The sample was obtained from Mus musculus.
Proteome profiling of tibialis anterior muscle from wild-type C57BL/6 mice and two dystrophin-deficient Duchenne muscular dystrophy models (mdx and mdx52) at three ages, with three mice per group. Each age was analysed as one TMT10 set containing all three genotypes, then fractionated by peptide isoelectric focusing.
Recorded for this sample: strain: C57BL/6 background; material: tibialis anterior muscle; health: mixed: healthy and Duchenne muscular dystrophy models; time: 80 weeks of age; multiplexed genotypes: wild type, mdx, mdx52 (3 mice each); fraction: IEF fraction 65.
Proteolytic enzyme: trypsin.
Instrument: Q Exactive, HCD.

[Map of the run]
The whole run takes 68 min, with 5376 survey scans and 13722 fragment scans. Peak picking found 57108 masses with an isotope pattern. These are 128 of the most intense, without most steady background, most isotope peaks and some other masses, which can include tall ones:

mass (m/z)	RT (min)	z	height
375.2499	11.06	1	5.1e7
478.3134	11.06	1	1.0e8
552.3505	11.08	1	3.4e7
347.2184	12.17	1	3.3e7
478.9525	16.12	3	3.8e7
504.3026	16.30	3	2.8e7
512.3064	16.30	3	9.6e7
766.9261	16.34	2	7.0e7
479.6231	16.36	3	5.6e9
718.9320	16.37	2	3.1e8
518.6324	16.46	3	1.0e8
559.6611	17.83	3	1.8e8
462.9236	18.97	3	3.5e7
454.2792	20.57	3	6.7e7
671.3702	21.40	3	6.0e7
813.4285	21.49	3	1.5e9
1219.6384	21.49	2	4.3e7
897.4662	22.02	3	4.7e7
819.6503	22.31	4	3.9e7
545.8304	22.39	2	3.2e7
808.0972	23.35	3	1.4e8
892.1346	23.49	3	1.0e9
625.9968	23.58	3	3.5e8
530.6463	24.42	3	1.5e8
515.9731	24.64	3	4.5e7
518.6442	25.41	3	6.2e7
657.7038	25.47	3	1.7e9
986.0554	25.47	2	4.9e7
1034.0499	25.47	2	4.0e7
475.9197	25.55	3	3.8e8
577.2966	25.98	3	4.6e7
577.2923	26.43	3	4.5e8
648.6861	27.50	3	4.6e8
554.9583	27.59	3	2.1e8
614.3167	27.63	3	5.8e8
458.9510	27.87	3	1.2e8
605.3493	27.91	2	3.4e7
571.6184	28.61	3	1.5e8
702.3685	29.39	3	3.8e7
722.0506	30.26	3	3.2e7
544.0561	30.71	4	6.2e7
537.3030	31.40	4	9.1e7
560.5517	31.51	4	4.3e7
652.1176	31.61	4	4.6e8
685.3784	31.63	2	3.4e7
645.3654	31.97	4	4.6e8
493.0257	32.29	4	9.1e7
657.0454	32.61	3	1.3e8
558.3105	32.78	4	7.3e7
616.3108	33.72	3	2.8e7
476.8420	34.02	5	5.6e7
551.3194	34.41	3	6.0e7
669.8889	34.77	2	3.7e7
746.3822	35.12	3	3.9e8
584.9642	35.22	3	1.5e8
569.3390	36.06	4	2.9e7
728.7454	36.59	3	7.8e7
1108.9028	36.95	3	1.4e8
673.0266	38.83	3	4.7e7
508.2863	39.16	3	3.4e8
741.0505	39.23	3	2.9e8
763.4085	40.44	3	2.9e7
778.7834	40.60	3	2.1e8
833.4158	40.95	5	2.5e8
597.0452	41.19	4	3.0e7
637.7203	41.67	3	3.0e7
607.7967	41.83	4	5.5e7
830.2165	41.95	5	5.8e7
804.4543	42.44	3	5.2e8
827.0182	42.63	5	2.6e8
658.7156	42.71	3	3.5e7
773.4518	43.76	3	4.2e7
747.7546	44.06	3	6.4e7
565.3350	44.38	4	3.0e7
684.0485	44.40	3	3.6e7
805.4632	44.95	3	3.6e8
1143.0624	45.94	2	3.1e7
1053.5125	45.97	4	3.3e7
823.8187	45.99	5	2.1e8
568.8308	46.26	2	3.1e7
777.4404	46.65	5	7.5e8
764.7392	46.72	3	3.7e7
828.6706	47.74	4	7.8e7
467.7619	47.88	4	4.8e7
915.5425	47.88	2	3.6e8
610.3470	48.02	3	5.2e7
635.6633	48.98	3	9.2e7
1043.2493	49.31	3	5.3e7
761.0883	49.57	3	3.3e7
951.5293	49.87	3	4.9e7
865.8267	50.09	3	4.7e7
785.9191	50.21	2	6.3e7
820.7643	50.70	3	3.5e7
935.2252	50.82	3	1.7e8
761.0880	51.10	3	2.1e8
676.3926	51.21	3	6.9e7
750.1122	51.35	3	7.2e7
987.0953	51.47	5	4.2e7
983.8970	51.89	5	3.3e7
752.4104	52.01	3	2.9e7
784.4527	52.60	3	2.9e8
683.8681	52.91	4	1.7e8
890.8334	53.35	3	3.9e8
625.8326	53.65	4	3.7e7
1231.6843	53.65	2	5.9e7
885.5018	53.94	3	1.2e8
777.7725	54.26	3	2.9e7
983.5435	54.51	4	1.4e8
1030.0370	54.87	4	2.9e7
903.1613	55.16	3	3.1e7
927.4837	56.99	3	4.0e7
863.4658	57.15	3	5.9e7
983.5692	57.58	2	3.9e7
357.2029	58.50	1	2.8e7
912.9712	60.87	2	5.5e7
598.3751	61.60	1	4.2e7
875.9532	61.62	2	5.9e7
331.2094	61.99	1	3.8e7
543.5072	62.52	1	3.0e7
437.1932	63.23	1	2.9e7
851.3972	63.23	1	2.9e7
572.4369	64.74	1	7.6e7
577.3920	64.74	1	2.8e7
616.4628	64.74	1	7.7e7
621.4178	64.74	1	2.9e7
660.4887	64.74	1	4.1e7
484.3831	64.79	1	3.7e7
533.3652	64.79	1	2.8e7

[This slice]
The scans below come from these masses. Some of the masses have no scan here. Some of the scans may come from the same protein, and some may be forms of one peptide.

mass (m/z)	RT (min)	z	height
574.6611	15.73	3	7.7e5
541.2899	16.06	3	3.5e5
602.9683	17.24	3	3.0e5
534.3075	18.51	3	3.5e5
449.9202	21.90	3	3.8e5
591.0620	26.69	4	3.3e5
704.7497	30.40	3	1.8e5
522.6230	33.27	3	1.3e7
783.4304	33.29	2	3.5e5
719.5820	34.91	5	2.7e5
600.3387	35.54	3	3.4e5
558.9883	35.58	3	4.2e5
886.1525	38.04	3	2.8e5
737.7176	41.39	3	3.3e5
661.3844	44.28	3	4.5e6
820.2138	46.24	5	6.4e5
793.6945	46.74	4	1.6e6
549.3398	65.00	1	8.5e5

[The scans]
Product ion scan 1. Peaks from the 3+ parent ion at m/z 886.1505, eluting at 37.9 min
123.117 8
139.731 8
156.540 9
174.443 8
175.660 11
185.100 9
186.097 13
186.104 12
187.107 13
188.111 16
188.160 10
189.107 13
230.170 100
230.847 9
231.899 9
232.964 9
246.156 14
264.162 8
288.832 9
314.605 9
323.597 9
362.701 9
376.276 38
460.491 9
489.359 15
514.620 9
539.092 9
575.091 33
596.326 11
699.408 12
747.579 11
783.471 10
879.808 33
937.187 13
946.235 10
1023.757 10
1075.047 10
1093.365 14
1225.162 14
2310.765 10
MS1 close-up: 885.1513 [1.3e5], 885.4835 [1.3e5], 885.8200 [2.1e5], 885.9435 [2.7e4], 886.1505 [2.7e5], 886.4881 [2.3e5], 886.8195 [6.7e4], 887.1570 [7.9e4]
Ranked matches: none found

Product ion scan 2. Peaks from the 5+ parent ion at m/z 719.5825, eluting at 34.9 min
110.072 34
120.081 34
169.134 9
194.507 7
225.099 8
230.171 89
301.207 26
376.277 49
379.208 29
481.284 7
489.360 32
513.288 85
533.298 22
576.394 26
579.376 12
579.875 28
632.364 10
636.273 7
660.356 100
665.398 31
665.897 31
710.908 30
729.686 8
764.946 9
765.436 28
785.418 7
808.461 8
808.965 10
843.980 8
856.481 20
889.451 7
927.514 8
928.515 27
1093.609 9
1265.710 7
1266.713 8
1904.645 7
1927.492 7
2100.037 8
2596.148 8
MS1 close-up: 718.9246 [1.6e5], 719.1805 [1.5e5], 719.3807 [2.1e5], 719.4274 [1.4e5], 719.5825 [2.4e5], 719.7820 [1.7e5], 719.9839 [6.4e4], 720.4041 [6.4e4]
Ranked matches: {"[TMT6plex]-APDFPVAPQSHADVDEASAQGDK[TMT6plex]SHSIK[TMT6plex] via the M+2 peak": 0.90}
Explained peaks: 110.072 Imm-H, 120.081 Imm-F, 225.099 internal-SH, 230.171 cleaved tag, 301.207 b1, 376.277 y1, 489.360 y2, 513.288 b3, 576.394 y3, 579.376 y6^2, 579.875 y6^2 iso1, 632.364 a4, 636.273 internal-PQSHAD, 660.356 b4, 665.398 y8^2, 665.897 y8^2 iso1, 764.946 y10^2, 808.461 y11^2, 808.965 y11^2 iso1, 843.980 y12^2, 856.481 b6, 927.514 b7, 928.515 b7 iso1

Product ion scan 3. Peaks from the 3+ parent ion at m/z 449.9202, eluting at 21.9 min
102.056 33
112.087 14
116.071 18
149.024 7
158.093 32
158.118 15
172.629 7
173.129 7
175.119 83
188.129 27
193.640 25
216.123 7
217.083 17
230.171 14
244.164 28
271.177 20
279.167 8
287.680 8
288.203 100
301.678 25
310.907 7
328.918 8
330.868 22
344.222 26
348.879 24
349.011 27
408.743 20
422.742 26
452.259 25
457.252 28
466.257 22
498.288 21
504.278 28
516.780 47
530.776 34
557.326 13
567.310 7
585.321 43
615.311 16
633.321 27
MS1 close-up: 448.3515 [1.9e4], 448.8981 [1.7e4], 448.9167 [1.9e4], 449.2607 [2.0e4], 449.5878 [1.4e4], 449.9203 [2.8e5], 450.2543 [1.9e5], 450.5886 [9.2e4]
Ranked matches: {"[TMT6plex]-RESIESEIR": 0.99}
Explained peaks: 102.056 Imm-E, 112.087 Imm-R-17, 158.093 y1-17, 175.119 y1, 193.640 b1^2, 217.083 internal-ES, 230.171 cleaved tag, 271.177 y2-17, 288.203 y2, 301.678 b3^2, 422.742 b5^2, 457.252 b6-18^2, 466.257 b6^2, 498.288 b2-17, 504.278 y4, 530.776 b7^2, 585.321 b3-17, 615.311 y5-18, 633.321 y5

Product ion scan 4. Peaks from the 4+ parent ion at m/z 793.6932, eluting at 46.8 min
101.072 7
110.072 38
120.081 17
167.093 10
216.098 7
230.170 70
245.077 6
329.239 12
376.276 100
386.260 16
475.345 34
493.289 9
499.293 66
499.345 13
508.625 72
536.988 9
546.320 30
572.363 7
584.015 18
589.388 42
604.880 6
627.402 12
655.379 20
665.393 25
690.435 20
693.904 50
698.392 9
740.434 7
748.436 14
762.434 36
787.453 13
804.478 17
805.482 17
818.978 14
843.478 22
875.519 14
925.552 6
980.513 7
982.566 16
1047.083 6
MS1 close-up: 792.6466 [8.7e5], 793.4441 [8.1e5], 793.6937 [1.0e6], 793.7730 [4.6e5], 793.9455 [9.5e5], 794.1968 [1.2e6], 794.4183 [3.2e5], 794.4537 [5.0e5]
Ranked matches: {"[TMT6plex]-VGIQTDEK[TMT6plex]GHILVDEFQNTNVK[TMT6plex]": 0.90}
Explained peaks: 101.072 Imm-Q, 110.072 Imm-H, 120.081 Imm-F, 216.098 internal-NT, 230.170 cleaved tag, 245.077 internal-DE, 329.239 b1, 376.276 y1, 386.260 b2, 475.345 y2, 499.345 b3, 508.625 b10^3, 546.320 b11^3, 572.363 y3-17, 584.015 b12^3, 589.388 y3, 627.402 b4, 655.379 b14^3, 665.393 b8^2, 690.435 y4, 693.904 b9^2, 698.392 b15^3, 762.434 b10^2, 787.453 y5-17, 804.478 y5, 805.482 y5 iso1, 818.978 b11^2, 843.478 b6, 875.519 b12^2, 982.566 b14^2, 1047.083 b15^2

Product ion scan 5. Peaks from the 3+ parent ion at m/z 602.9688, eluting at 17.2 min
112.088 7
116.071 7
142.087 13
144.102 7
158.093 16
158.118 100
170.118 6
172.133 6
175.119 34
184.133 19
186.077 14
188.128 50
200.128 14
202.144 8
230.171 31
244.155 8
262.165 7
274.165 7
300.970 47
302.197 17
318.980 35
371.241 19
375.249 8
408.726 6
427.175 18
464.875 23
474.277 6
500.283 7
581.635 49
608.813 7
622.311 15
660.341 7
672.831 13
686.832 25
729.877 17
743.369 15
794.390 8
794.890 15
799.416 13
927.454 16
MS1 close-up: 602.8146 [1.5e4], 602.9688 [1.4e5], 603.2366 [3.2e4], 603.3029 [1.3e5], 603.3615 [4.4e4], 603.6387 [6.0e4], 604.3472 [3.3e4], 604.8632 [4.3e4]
Ranked matches: {"[TMT6plex]-E[Methyl]TGERPSNEEIM[Oxidation]R": 0.85}
Explained peaks: 112.088 Imm-R-17, 158.093 y1-17, 175.119 y1, 230.171 cleaved tag, 371.241 y3-64, 408.726 b5^2, 474.277 b2, 500.283 y4-64, 581.635 p-64^3, 622.311 b9^2, 660.341 b4, 686.832 b10^2, 743.369 b11^2, 799.416 b5-17, 927.454 y8-64

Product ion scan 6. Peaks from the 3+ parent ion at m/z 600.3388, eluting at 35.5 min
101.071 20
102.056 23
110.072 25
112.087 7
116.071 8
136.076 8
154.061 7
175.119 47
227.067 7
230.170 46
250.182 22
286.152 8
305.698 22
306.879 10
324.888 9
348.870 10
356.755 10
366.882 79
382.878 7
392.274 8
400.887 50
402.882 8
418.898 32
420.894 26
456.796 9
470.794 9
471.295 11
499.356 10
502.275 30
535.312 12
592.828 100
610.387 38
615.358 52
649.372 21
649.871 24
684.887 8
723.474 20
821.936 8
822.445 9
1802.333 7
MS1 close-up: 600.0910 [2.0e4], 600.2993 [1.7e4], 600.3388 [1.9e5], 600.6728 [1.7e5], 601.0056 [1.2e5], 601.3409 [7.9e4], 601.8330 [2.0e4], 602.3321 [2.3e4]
Ranked matches: {"[TMT6plex]-LRQLAEEDLAQQR": 0.99}
Explained peaks: 101.071 Imm-Q, 102.056 Imm-E, 112.087 Imm-R-17, 175.119 y1, 230.170 cleaved tag, 250.182 b2^2, 286.152 y2-17, 305.698 b3-17^2, 470.794 b6^2, 499.356 b2, 502.275 y4, 535.312 b7^2, 592.828 b8^2, 610.387 b3-17, 615.358 y5, 649.372 b9^2, 649.871 b9^2 iso1, 684.887 b10^2, 723.474 b4-17

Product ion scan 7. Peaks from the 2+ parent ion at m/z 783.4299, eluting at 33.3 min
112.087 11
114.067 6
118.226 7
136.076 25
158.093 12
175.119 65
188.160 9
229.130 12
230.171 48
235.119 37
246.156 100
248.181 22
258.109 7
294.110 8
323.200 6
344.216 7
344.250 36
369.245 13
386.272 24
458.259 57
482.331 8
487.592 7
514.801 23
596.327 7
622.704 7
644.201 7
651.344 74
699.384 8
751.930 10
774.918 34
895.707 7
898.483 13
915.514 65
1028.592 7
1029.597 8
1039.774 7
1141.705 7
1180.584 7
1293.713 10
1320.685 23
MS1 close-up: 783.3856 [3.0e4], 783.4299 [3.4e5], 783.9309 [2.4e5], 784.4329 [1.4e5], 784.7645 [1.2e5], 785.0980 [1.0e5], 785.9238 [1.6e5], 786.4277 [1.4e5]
Ranked matches: {"[TMT6plex]-RLTAEDLYEAR": 0.99}
Explained peaks: 112.087 Imm-R-17, 136.076 Imm-Y, 158.093 y1-17, 175.119 y1, 229.130 y2-17, 230.171 cleaved tag, 246.156 y2, 386.272 b1, 458.259 b6^2, 482.331 b2-17, 514.801 b7^2, 596.327 b8^2, 651.344 y5, 774.918 p-17^2, 898.483 b6-17, 915.514 b6, 1028.592 b7, 1029.597 b7 iso1, 1180.584 y10

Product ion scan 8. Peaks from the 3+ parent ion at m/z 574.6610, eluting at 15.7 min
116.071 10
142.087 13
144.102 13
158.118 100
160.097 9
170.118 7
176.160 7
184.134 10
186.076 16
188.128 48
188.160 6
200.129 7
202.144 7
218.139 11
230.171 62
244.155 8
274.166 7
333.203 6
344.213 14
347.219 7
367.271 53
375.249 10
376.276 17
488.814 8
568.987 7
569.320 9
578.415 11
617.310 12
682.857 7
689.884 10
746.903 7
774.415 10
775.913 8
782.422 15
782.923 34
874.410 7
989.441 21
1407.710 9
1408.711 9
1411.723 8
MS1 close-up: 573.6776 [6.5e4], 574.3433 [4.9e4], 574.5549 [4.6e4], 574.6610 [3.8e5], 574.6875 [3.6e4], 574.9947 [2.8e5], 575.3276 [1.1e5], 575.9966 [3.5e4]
Ranked matches: {"[TMT6plex]-NGSEEQDK[TMT6plex]K[TMT6plex]": 0.98}
Explained peaks: 230.171 cleaved tag, 344.213 b1, 367.271 y2^2, 376.276 y1, 488.814 y4^2, 568.987 p-17^3, 569.320 p-17^3 iso1, 617.310 b4, 689.884 y8^2, 874.410 b6, 989.441 b7

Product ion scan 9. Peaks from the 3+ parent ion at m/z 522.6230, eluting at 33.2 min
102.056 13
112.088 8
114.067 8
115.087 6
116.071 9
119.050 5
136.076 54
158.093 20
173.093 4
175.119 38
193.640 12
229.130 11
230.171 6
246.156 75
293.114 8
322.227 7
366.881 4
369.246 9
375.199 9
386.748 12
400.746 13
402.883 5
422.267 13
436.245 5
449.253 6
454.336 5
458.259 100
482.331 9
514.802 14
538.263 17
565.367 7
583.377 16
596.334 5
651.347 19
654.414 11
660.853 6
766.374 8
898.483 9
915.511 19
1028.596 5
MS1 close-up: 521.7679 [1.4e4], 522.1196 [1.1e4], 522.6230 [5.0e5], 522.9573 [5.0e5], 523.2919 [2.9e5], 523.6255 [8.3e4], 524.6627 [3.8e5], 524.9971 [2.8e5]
The same neutral mass as scan 7, at another charge and at about the same time. The peaks in common include scan 7's b6, b6^2, b7, b7^2, b8^2, y1, y2 and y5.
Ranked matches: {"[TMT6plex]-RLTAEDLYEAR": 0.99}
Explained peaks: 102.056 Imm-E, 112.088 Imm-R-17, 136.076 Imm-Y, 158.093 y1-17, 173.093 internal-TA, 175.119 y1, 193.640 b1^2, 229.130 y2-17, 230.171 cleaved tag, 246.156 y2, 293.114 internal-YE, 375.199 y3, 400.746 b5^2, 449.253 b6-18^2, 458.259 b6^2, 482.331 b2-17, 514.802 b7^2, 538.263 y4, 583.377 b3-17, 596.334 b8^2, 651.347 y5, 654.414 b4-17, 660.853 b9^2, 766.374 y6, 898.483 b6-17, 915.511 b6, 1028.596 b7

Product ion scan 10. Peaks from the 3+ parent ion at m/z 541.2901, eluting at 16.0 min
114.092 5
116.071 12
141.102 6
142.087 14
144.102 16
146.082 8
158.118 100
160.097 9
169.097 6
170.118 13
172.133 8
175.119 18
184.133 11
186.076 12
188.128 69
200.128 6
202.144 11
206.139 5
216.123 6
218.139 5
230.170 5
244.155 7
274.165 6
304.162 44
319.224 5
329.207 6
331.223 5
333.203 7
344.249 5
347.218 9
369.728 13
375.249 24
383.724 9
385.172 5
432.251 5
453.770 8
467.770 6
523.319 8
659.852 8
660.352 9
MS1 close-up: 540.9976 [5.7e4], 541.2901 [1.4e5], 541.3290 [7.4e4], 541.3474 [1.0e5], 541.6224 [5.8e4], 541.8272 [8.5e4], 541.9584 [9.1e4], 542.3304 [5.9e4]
Ranked matches: {"[TMT6plex]-RPGPEPAPATDER": 0.65}
Explained peaks: 175.119 y1, 230.170 cleaved tag, 304.162 y2, 383.724 b5^2, 432.251 b6^2, 467.770 b7^2, 523.319 b3-17, 659.852 b11^2, 660.352 b11^2 iso1

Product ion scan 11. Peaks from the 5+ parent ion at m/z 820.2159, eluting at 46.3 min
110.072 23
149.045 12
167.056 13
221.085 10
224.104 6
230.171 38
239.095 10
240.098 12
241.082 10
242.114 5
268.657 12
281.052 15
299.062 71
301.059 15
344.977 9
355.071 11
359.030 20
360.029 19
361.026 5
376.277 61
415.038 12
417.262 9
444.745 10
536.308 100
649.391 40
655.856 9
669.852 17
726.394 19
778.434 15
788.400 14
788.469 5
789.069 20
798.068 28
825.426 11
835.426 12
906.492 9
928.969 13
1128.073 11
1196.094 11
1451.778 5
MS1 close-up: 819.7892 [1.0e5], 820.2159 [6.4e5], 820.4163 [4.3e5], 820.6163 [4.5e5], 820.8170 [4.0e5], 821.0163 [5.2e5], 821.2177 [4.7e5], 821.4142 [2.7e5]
Ranked matches: {"[TMT6plex]-ESEK[TMT6plex]ENYLS[Dehydrated]EHC[Carbamidomethyl]PPLHIPGSMSEVQELC[Carbamidomethyl]K[TMT6plex]": 0.20, "[TMT6plex]-ESEK[TMT6plex]ENYLSE[Dehydrated]HC[Carbamidomethyl]PPLHIPGSMSEVQELC[Carbamidomethyl]K[TMT6plex]": 0.15}
Explained peaks (best match): 110.072 Imm-H, 224.104 internal-PGS-18, 230.171 cleaved tag, 242.114 internal-PGS, 268.657 y2^2, 376.277 y1, 444.745 y5-18^2, 536.308 y2, 649.391 y3, 669.852 b7^2, 726.394 b8^2, 778.434 y4, 825.426 b10^2, 835.426 b17^3, 906.492 y5, 1196.094 b16^2, 1451.778 b8

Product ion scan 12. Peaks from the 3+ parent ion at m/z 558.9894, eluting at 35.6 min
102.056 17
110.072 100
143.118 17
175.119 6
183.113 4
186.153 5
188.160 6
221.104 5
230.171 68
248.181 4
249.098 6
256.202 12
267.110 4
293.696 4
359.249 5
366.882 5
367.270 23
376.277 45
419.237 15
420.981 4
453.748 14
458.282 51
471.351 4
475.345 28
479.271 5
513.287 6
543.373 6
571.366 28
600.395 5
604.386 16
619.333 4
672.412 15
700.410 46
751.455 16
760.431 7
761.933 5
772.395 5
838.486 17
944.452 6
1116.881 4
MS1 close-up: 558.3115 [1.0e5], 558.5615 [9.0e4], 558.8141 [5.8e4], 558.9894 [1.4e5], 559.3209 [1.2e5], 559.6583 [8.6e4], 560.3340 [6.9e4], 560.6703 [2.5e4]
Ranked matches: {"[TMT6plex]-K[Succinyl]IEHSFEVK[TMT6plex]": 0.90}
Explained peaks: 102.056 Imm-E, 110.072 Imm-H, 230.171 cleaved tag, 249.098 internal-EH-18, 267.110 internal-EH, 359.249 y1-17, 376.277 y1, 419.237 b4^2, 453.748 b5-18^2, 458.282 b1, 475.345 y2, 479.271 y6-18^2, 543.373 a2, 571.366 b2, 604.386 y3, 672.412 a3, 700.410 b3, 751.455 y4, 838.486 y5

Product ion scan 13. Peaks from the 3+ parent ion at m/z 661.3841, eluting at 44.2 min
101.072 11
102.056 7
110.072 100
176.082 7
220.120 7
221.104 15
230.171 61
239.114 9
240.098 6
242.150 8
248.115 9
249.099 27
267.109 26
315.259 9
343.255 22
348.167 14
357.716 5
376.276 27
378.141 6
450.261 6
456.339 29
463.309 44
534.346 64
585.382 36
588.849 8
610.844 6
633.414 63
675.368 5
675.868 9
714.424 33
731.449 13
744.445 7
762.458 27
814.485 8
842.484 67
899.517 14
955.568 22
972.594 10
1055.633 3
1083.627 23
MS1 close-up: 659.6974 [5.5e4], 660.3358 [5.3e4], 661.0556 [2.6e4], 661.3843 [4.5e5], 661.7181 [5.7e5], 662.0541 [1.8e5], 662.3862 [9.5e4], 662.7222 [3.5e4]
Ranked matches: {"[TMT6plex]-LLEEQLQHEVASK[TMT6plex]": 0.99}
Explained peaks: 101.072 Imm-Q, 102.056 Imm-E, 110.072 Imm-H, 230.171 cleaved tag, 239.114 internal-HE-28, 242.150 internal-QL, 249.099 internal-HE-18, 267.109 internal-HE, 315.259 a1, 343.255 b1, 376.276 y1, 450.261 y6^2, 456.339 b2, 463.309 y2, 534.346 y3, 585.382 b3, 610.844 b8^2, 633.414 y4, 675.368 b9^2, 714.424 b4, 744.445 y5-18, 762.458 y5, 814.485 a5, 842.484 b5, 899.517 y6, 955.568 b6, 1055.633 a7, 1083.627 b7

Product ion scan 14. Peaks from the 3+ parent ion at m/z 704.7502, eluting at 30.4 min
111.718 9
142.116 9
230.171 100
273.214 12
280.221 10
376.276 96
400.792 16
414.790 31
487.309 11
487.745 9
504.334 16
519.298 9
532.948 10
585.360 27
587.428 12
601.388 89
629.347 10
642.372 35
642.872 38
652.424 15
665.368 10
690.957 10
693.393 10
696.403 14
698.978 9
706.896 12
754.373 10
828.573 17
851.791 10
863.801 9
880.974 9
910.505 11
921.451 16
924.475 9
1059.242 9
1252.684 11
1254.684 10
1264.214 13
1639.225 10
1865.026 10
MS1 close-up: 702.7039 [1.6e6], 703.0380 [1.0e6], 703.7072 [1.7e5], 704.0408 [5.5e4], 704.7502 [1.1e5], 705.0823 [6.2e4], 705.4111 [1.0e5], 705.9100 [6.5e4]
Ranked matches: {"[TMT6plex]-K[TMT6plex]LQPQDDEVPQK[TMT6plex]": 0.99}
Explained peaks: 230.171 cleaved tag, 376.276 y1, 414.790 b3^2, 487.309 y2-17, 504.334 y2, 587.428 b1, 601.388 y3, 642.372 b7^2, 642.872 b7^2 iso1, 706.896 b8^2, 828.573 b3

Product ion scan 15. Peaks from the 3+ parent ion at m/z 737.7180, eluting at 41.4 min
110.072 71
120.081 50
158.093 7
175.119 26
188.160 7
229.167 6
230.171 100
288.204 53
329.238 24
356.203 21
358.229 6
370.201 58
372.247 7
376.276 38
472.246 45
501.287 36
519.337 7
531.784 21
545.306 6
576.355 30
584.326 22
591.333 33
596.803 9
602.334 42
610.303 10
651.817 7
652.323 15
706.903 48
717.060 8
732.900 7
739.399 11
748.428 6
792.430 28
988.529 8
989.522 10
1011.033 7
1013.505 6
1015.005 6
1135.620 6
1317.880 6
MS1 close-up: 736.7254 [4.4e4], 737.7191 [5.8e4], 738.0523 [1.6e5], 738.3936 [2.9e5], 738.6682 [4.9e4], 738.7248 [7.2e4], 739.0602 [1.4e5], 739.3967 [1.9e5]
Ranked matches: {"[TMT6plex]-AAETHFGFETVSEGE[Methyl]K[TMT6plex]": 0.90}
Explained peaks: 110.072 Imm-H, 120.081 Imm-F, 230.171 cleaved tag, 370.201 b5^2, 372.247 b2, 376.276 y1, 472.246 b7^2, 501.287 b3, 519.337 y2, 576.355 y3, 584.326 b4-18, 602.334 b4, 610.303 b9^2, 651.817 b10-18^2, 739.399 b5, 792.430 y5

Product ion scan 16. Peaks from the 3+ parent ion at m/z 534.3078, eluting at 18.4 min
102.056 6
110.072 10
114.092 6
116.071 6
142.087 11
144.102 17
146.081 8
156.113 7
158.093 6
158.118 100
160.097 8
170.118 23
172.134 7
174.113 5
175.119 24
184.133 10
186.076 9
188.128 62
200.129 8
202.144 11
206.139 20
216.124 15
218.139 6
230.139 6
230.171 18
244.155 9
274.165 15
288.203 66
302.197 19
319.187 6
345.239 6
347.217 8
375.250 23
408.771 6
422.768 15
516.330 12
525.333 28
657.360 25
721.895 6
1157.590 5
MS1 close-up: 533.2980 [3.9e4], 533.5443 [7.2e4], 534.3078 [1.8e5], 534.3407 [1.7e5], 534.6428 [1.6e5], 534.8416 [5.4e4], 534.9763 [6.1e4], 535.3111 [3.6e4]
Ranked matches: {"[TMT6plex]-QK[TMT6plex]EPQEDLR": 0.45}
Explained peaks: 102.056 Imm-E, 158.093 y1-17, 175.119 y1, 230.171 cleaved tag, 288.203 y2, 422.768 b3^2, 657.360 b7^2

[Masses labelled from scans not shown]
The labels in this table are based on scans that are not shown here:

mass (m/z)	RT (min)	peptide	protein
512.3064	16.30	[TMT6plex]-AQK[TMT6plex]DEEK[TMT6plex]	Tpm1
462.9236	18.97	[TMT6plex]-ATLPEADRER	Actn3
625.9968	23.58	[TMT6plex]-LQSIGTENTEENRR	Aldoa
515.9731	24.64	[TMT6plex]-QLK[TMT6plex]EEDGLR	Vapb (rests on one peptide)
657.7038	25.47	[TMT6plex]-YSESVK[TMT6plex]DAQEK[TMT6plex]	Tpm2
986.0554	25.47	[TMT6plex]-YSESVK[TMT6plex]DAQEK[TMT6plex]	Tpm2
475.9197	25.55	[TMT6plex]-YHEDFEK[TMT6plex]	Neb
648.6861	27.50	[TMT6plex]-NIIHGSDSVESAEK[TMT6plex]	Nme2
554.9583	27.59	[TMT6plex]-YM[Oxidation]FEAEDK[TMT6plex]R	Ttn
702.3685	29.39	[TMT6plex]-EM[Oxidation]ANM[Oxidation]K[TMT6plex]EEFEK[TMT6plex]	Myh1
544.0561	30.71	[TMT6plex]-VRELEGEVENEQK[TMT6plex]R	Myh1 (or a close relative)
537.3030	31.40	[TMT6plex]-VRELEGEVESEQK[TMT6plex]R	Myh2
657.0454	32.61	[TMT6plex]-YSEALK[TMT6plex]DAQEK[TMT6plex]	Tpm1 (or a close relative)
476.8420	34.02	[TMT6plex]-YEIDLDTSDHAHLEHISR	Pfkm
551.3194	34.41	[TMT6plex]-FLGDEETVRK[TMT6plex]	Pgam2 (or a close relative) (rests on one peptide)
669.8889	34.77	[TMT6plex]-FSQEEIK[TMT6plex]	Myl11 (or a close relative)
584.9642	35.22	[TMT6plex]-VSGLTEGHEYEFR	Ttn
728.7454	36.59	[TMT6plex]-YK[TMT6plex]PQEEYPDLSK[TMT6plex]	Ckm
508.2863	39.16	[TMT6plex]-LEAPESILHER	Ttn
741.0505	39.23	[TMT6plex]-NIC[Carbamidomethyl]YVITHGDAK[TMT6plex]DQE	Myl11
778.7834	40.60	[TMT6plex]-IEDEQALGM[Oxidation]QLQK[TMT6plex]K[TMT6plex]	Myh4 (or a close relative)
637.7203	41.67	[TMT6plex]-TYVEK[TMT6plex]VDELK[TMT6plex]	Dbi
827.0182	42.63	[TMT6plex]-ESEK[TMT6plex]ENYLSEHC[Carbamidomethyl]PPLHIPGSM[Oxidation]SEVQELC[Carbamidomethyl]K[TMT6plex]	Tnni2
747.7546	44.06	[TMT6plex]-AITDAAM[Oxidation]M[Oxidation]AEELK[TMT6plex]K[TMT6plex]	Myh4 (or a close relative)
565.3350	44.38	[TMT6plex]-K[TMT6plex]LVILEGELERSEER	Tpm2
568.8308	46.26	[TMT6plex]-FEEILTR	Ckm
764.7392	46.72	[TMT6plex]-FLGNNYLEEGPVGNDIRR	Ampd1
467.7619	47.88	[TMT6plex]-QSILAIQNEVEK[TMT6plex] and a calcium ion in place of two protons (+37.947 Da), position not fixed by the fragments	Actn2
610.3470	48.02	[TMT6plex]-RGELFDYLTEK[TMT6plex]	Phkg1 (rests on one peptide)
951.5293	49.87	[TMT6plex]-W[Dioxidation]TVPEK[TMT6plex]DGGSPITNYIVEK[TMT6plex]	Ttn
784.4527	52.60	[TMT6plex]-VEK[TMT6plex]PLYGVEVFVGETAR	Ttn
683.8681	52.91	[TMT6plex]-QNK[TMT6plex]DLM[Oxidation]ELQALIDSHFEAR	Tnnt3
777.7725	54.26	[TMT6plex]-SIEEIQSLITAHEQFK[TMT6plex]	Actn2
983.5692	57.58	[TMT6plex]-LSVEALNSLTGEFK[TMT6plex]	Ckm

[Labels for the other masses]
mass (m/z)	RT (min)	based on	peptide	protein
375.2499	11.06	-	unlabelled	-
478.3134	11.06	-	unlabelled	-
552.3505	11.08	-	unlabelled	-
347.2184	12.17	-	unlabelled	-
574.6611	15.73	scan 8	[TMT6plex]-NGSEEQDK[TMT6plex]K[TMT6plex]	Ktn1
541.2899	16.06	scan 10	[TMT6plex]-RPGPEPAPATDER (uncertain)	Plec, if the peptide is right
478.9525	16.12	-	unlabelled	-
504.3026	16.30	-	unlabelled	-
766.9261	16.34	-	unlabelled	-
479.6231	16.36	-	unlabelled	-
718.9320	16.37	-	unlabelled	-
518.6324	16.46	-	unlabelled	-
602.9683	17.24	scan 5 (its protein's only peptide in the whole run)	[TMT6plex]-E[Methyl]TGERPSNEEIM[Oxidation]R	Letm1 (rests on one peptide)
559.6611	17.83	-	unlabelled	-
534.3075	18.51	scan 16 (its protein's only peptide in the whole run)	[TMT6plex]-QK[TMT6plex]EPQEDLR (only a guess)	Igfn1, if the peptide is right (rests on one peptide)
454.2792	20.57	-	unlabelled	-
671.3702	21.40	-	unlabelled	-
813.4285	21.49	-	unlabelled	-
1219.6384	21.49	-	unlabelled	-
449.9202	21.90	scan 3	[TMT6plex]-RESIESEIR	Vcp
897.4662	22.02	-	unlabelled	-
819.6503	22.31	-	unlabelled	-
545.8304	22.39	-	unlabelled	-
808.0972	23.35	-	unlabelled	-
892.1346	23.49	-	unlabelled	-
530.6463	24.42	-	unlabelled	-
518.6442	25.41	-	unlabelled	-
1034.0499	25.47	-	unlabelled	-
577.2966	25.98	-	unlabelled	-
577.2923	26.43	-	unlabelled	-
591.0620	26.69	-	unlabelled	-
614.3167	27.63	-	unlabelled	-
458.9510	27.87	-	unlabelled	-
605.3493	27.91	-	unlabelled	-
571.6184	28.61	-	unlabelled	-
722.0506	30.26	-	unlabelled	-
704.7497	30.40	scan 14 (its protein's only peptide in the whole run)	[TMT6plex]-K[TMT6plex]LQPQDDEVPQK[TMT6plex]	Rnmt (rests on one peptide)
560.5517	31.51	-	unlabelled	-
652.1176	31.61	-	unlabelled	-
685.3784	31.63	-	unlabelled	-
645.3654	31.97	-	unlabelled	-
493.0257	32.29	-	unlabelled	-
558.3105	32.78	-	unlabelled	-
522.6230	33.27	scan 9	[TMT6plex]-RLTAEDLYEAR	Plec
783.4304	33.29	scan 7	[TMT6plex]-RLTAEDLYEAR	Plec
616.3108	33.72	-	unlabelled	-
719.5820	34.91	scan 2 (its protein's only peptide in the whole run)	[TMT6plex]-APDFPVAPQSHADVDEASAQGDK[TMT6plex]SHSIK[TMT6plex] via the M+2 peak	Tacc2 (rests on one peptide)
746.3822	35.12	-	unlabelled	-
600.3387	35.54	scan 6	[TMT6plex]-LRQLAEEDLAQQR	Plec
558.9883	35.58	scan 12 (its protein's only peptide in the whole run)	[TMT6plex]-K[Succinyl]IEHSFEVK[TMT6plex]	Pzp (rests on one peptide)
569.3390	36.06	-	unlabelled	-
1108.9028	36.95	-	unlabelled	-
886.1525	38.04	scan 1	unlabelled	-
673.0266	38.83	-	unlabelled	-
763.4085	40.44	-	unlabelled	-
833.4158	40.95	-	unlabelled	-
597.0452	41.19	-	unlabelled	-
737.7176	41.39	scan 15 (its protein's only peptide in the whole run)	[TMT6plex]-AAETHFGFETVSEGE[Methyl]K[TMT6plex]	Coq5 (rests on one peptide)
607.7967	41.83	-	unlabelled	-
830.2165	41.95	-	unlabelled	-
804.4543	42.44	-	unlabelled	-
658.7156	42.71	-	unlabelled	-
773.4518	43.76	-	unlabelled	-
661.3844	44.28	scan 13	[TMT6plex]-LLEEQLQHEVASK[TMT6plex]	Ktn1
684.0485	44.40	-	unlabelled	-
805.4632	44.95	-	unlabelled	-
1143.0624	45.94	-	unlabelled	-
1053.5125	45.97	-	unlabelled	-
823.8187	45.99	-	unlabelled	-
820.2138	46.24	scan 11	[TMT6plex]-ESEK[TMT6plex]ENYLS[Dehydrated]EHC[Carbamidomethyl]PPLHIPGSMSEVQELC[Carbamidomethyl]K[TMT6plex] (only a guess)	Tnni2, if the peptide is right
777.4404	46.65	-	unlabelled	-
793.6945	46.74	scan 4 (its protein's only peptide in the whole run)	[TMT6plex]-VGIQTDEK[TMT6plex]GHILVDEFQNTNVK[TMT6plex]	Gsr (rests on one peptide)
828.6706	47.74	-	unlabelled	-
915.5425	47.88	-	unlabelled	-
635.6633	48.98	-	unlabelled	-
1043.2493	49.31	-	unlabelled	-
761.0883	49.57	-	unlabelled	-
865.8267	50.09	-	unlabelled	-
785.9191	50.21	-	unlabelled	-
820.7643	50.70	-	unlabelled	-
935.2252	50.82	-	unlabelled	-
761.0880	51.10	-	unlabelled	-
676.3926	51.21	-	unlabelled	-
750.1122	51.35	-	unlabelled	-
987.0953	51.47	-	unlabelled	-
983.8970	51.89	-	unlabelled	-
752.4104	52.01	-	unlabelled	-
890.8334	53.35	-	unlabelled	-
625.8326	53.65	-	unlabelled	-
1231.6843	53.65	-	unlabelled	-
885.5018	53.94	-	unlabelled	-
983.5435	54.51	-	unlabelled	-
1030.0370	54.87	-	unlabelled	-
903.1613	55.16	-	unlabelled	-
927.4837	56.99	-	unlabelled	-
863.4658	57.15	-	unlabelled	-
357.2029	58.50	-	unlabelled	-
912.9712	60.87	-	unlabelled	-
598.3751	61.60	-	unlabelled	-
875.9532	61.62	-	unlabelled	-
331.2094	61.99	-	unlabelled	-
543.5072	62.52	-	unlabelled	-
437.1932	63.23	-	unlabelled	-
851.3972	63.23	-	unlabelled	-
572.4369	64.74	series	probably a PEG-type polymer or detergent, one of a series with steps of C2H4O	-
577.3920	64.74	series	probably a PEG-type polymer or detergent, one of a series with steps of C2H4O	-
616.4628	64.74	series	probably a PEG-type polymer or detergent, one of a series with steps of C2H4O	-
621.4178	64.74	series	probably a PEG-type polymer or detergent, one of a series with steps of C2H4O	-
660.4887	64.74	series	probably a PEG-type polymer or detergent, one of a series with steps of C2H4O	-
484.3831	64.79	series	probably a PEG-type polymer or detergent, one of a series with steps of C2H4O	-
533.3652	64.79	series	probably a PEG-type polymer or detergent, one of a series with steps of C2H4O	-
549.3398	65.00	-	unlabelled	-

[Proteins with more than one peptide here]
- Scans 6, 7 and 9: 2 peptides of Plectin (Plec, Q9QXS1). These scans cover residues 2438-2450 and 3790-3800 of its 4691 residues. Scan 10 may belong here too.
- Scans 8 and 13: 2 peptides of Kinectin (Ktn1, Q61595). These scans cover residues 174-182 and 687-699 of its 1327 residues.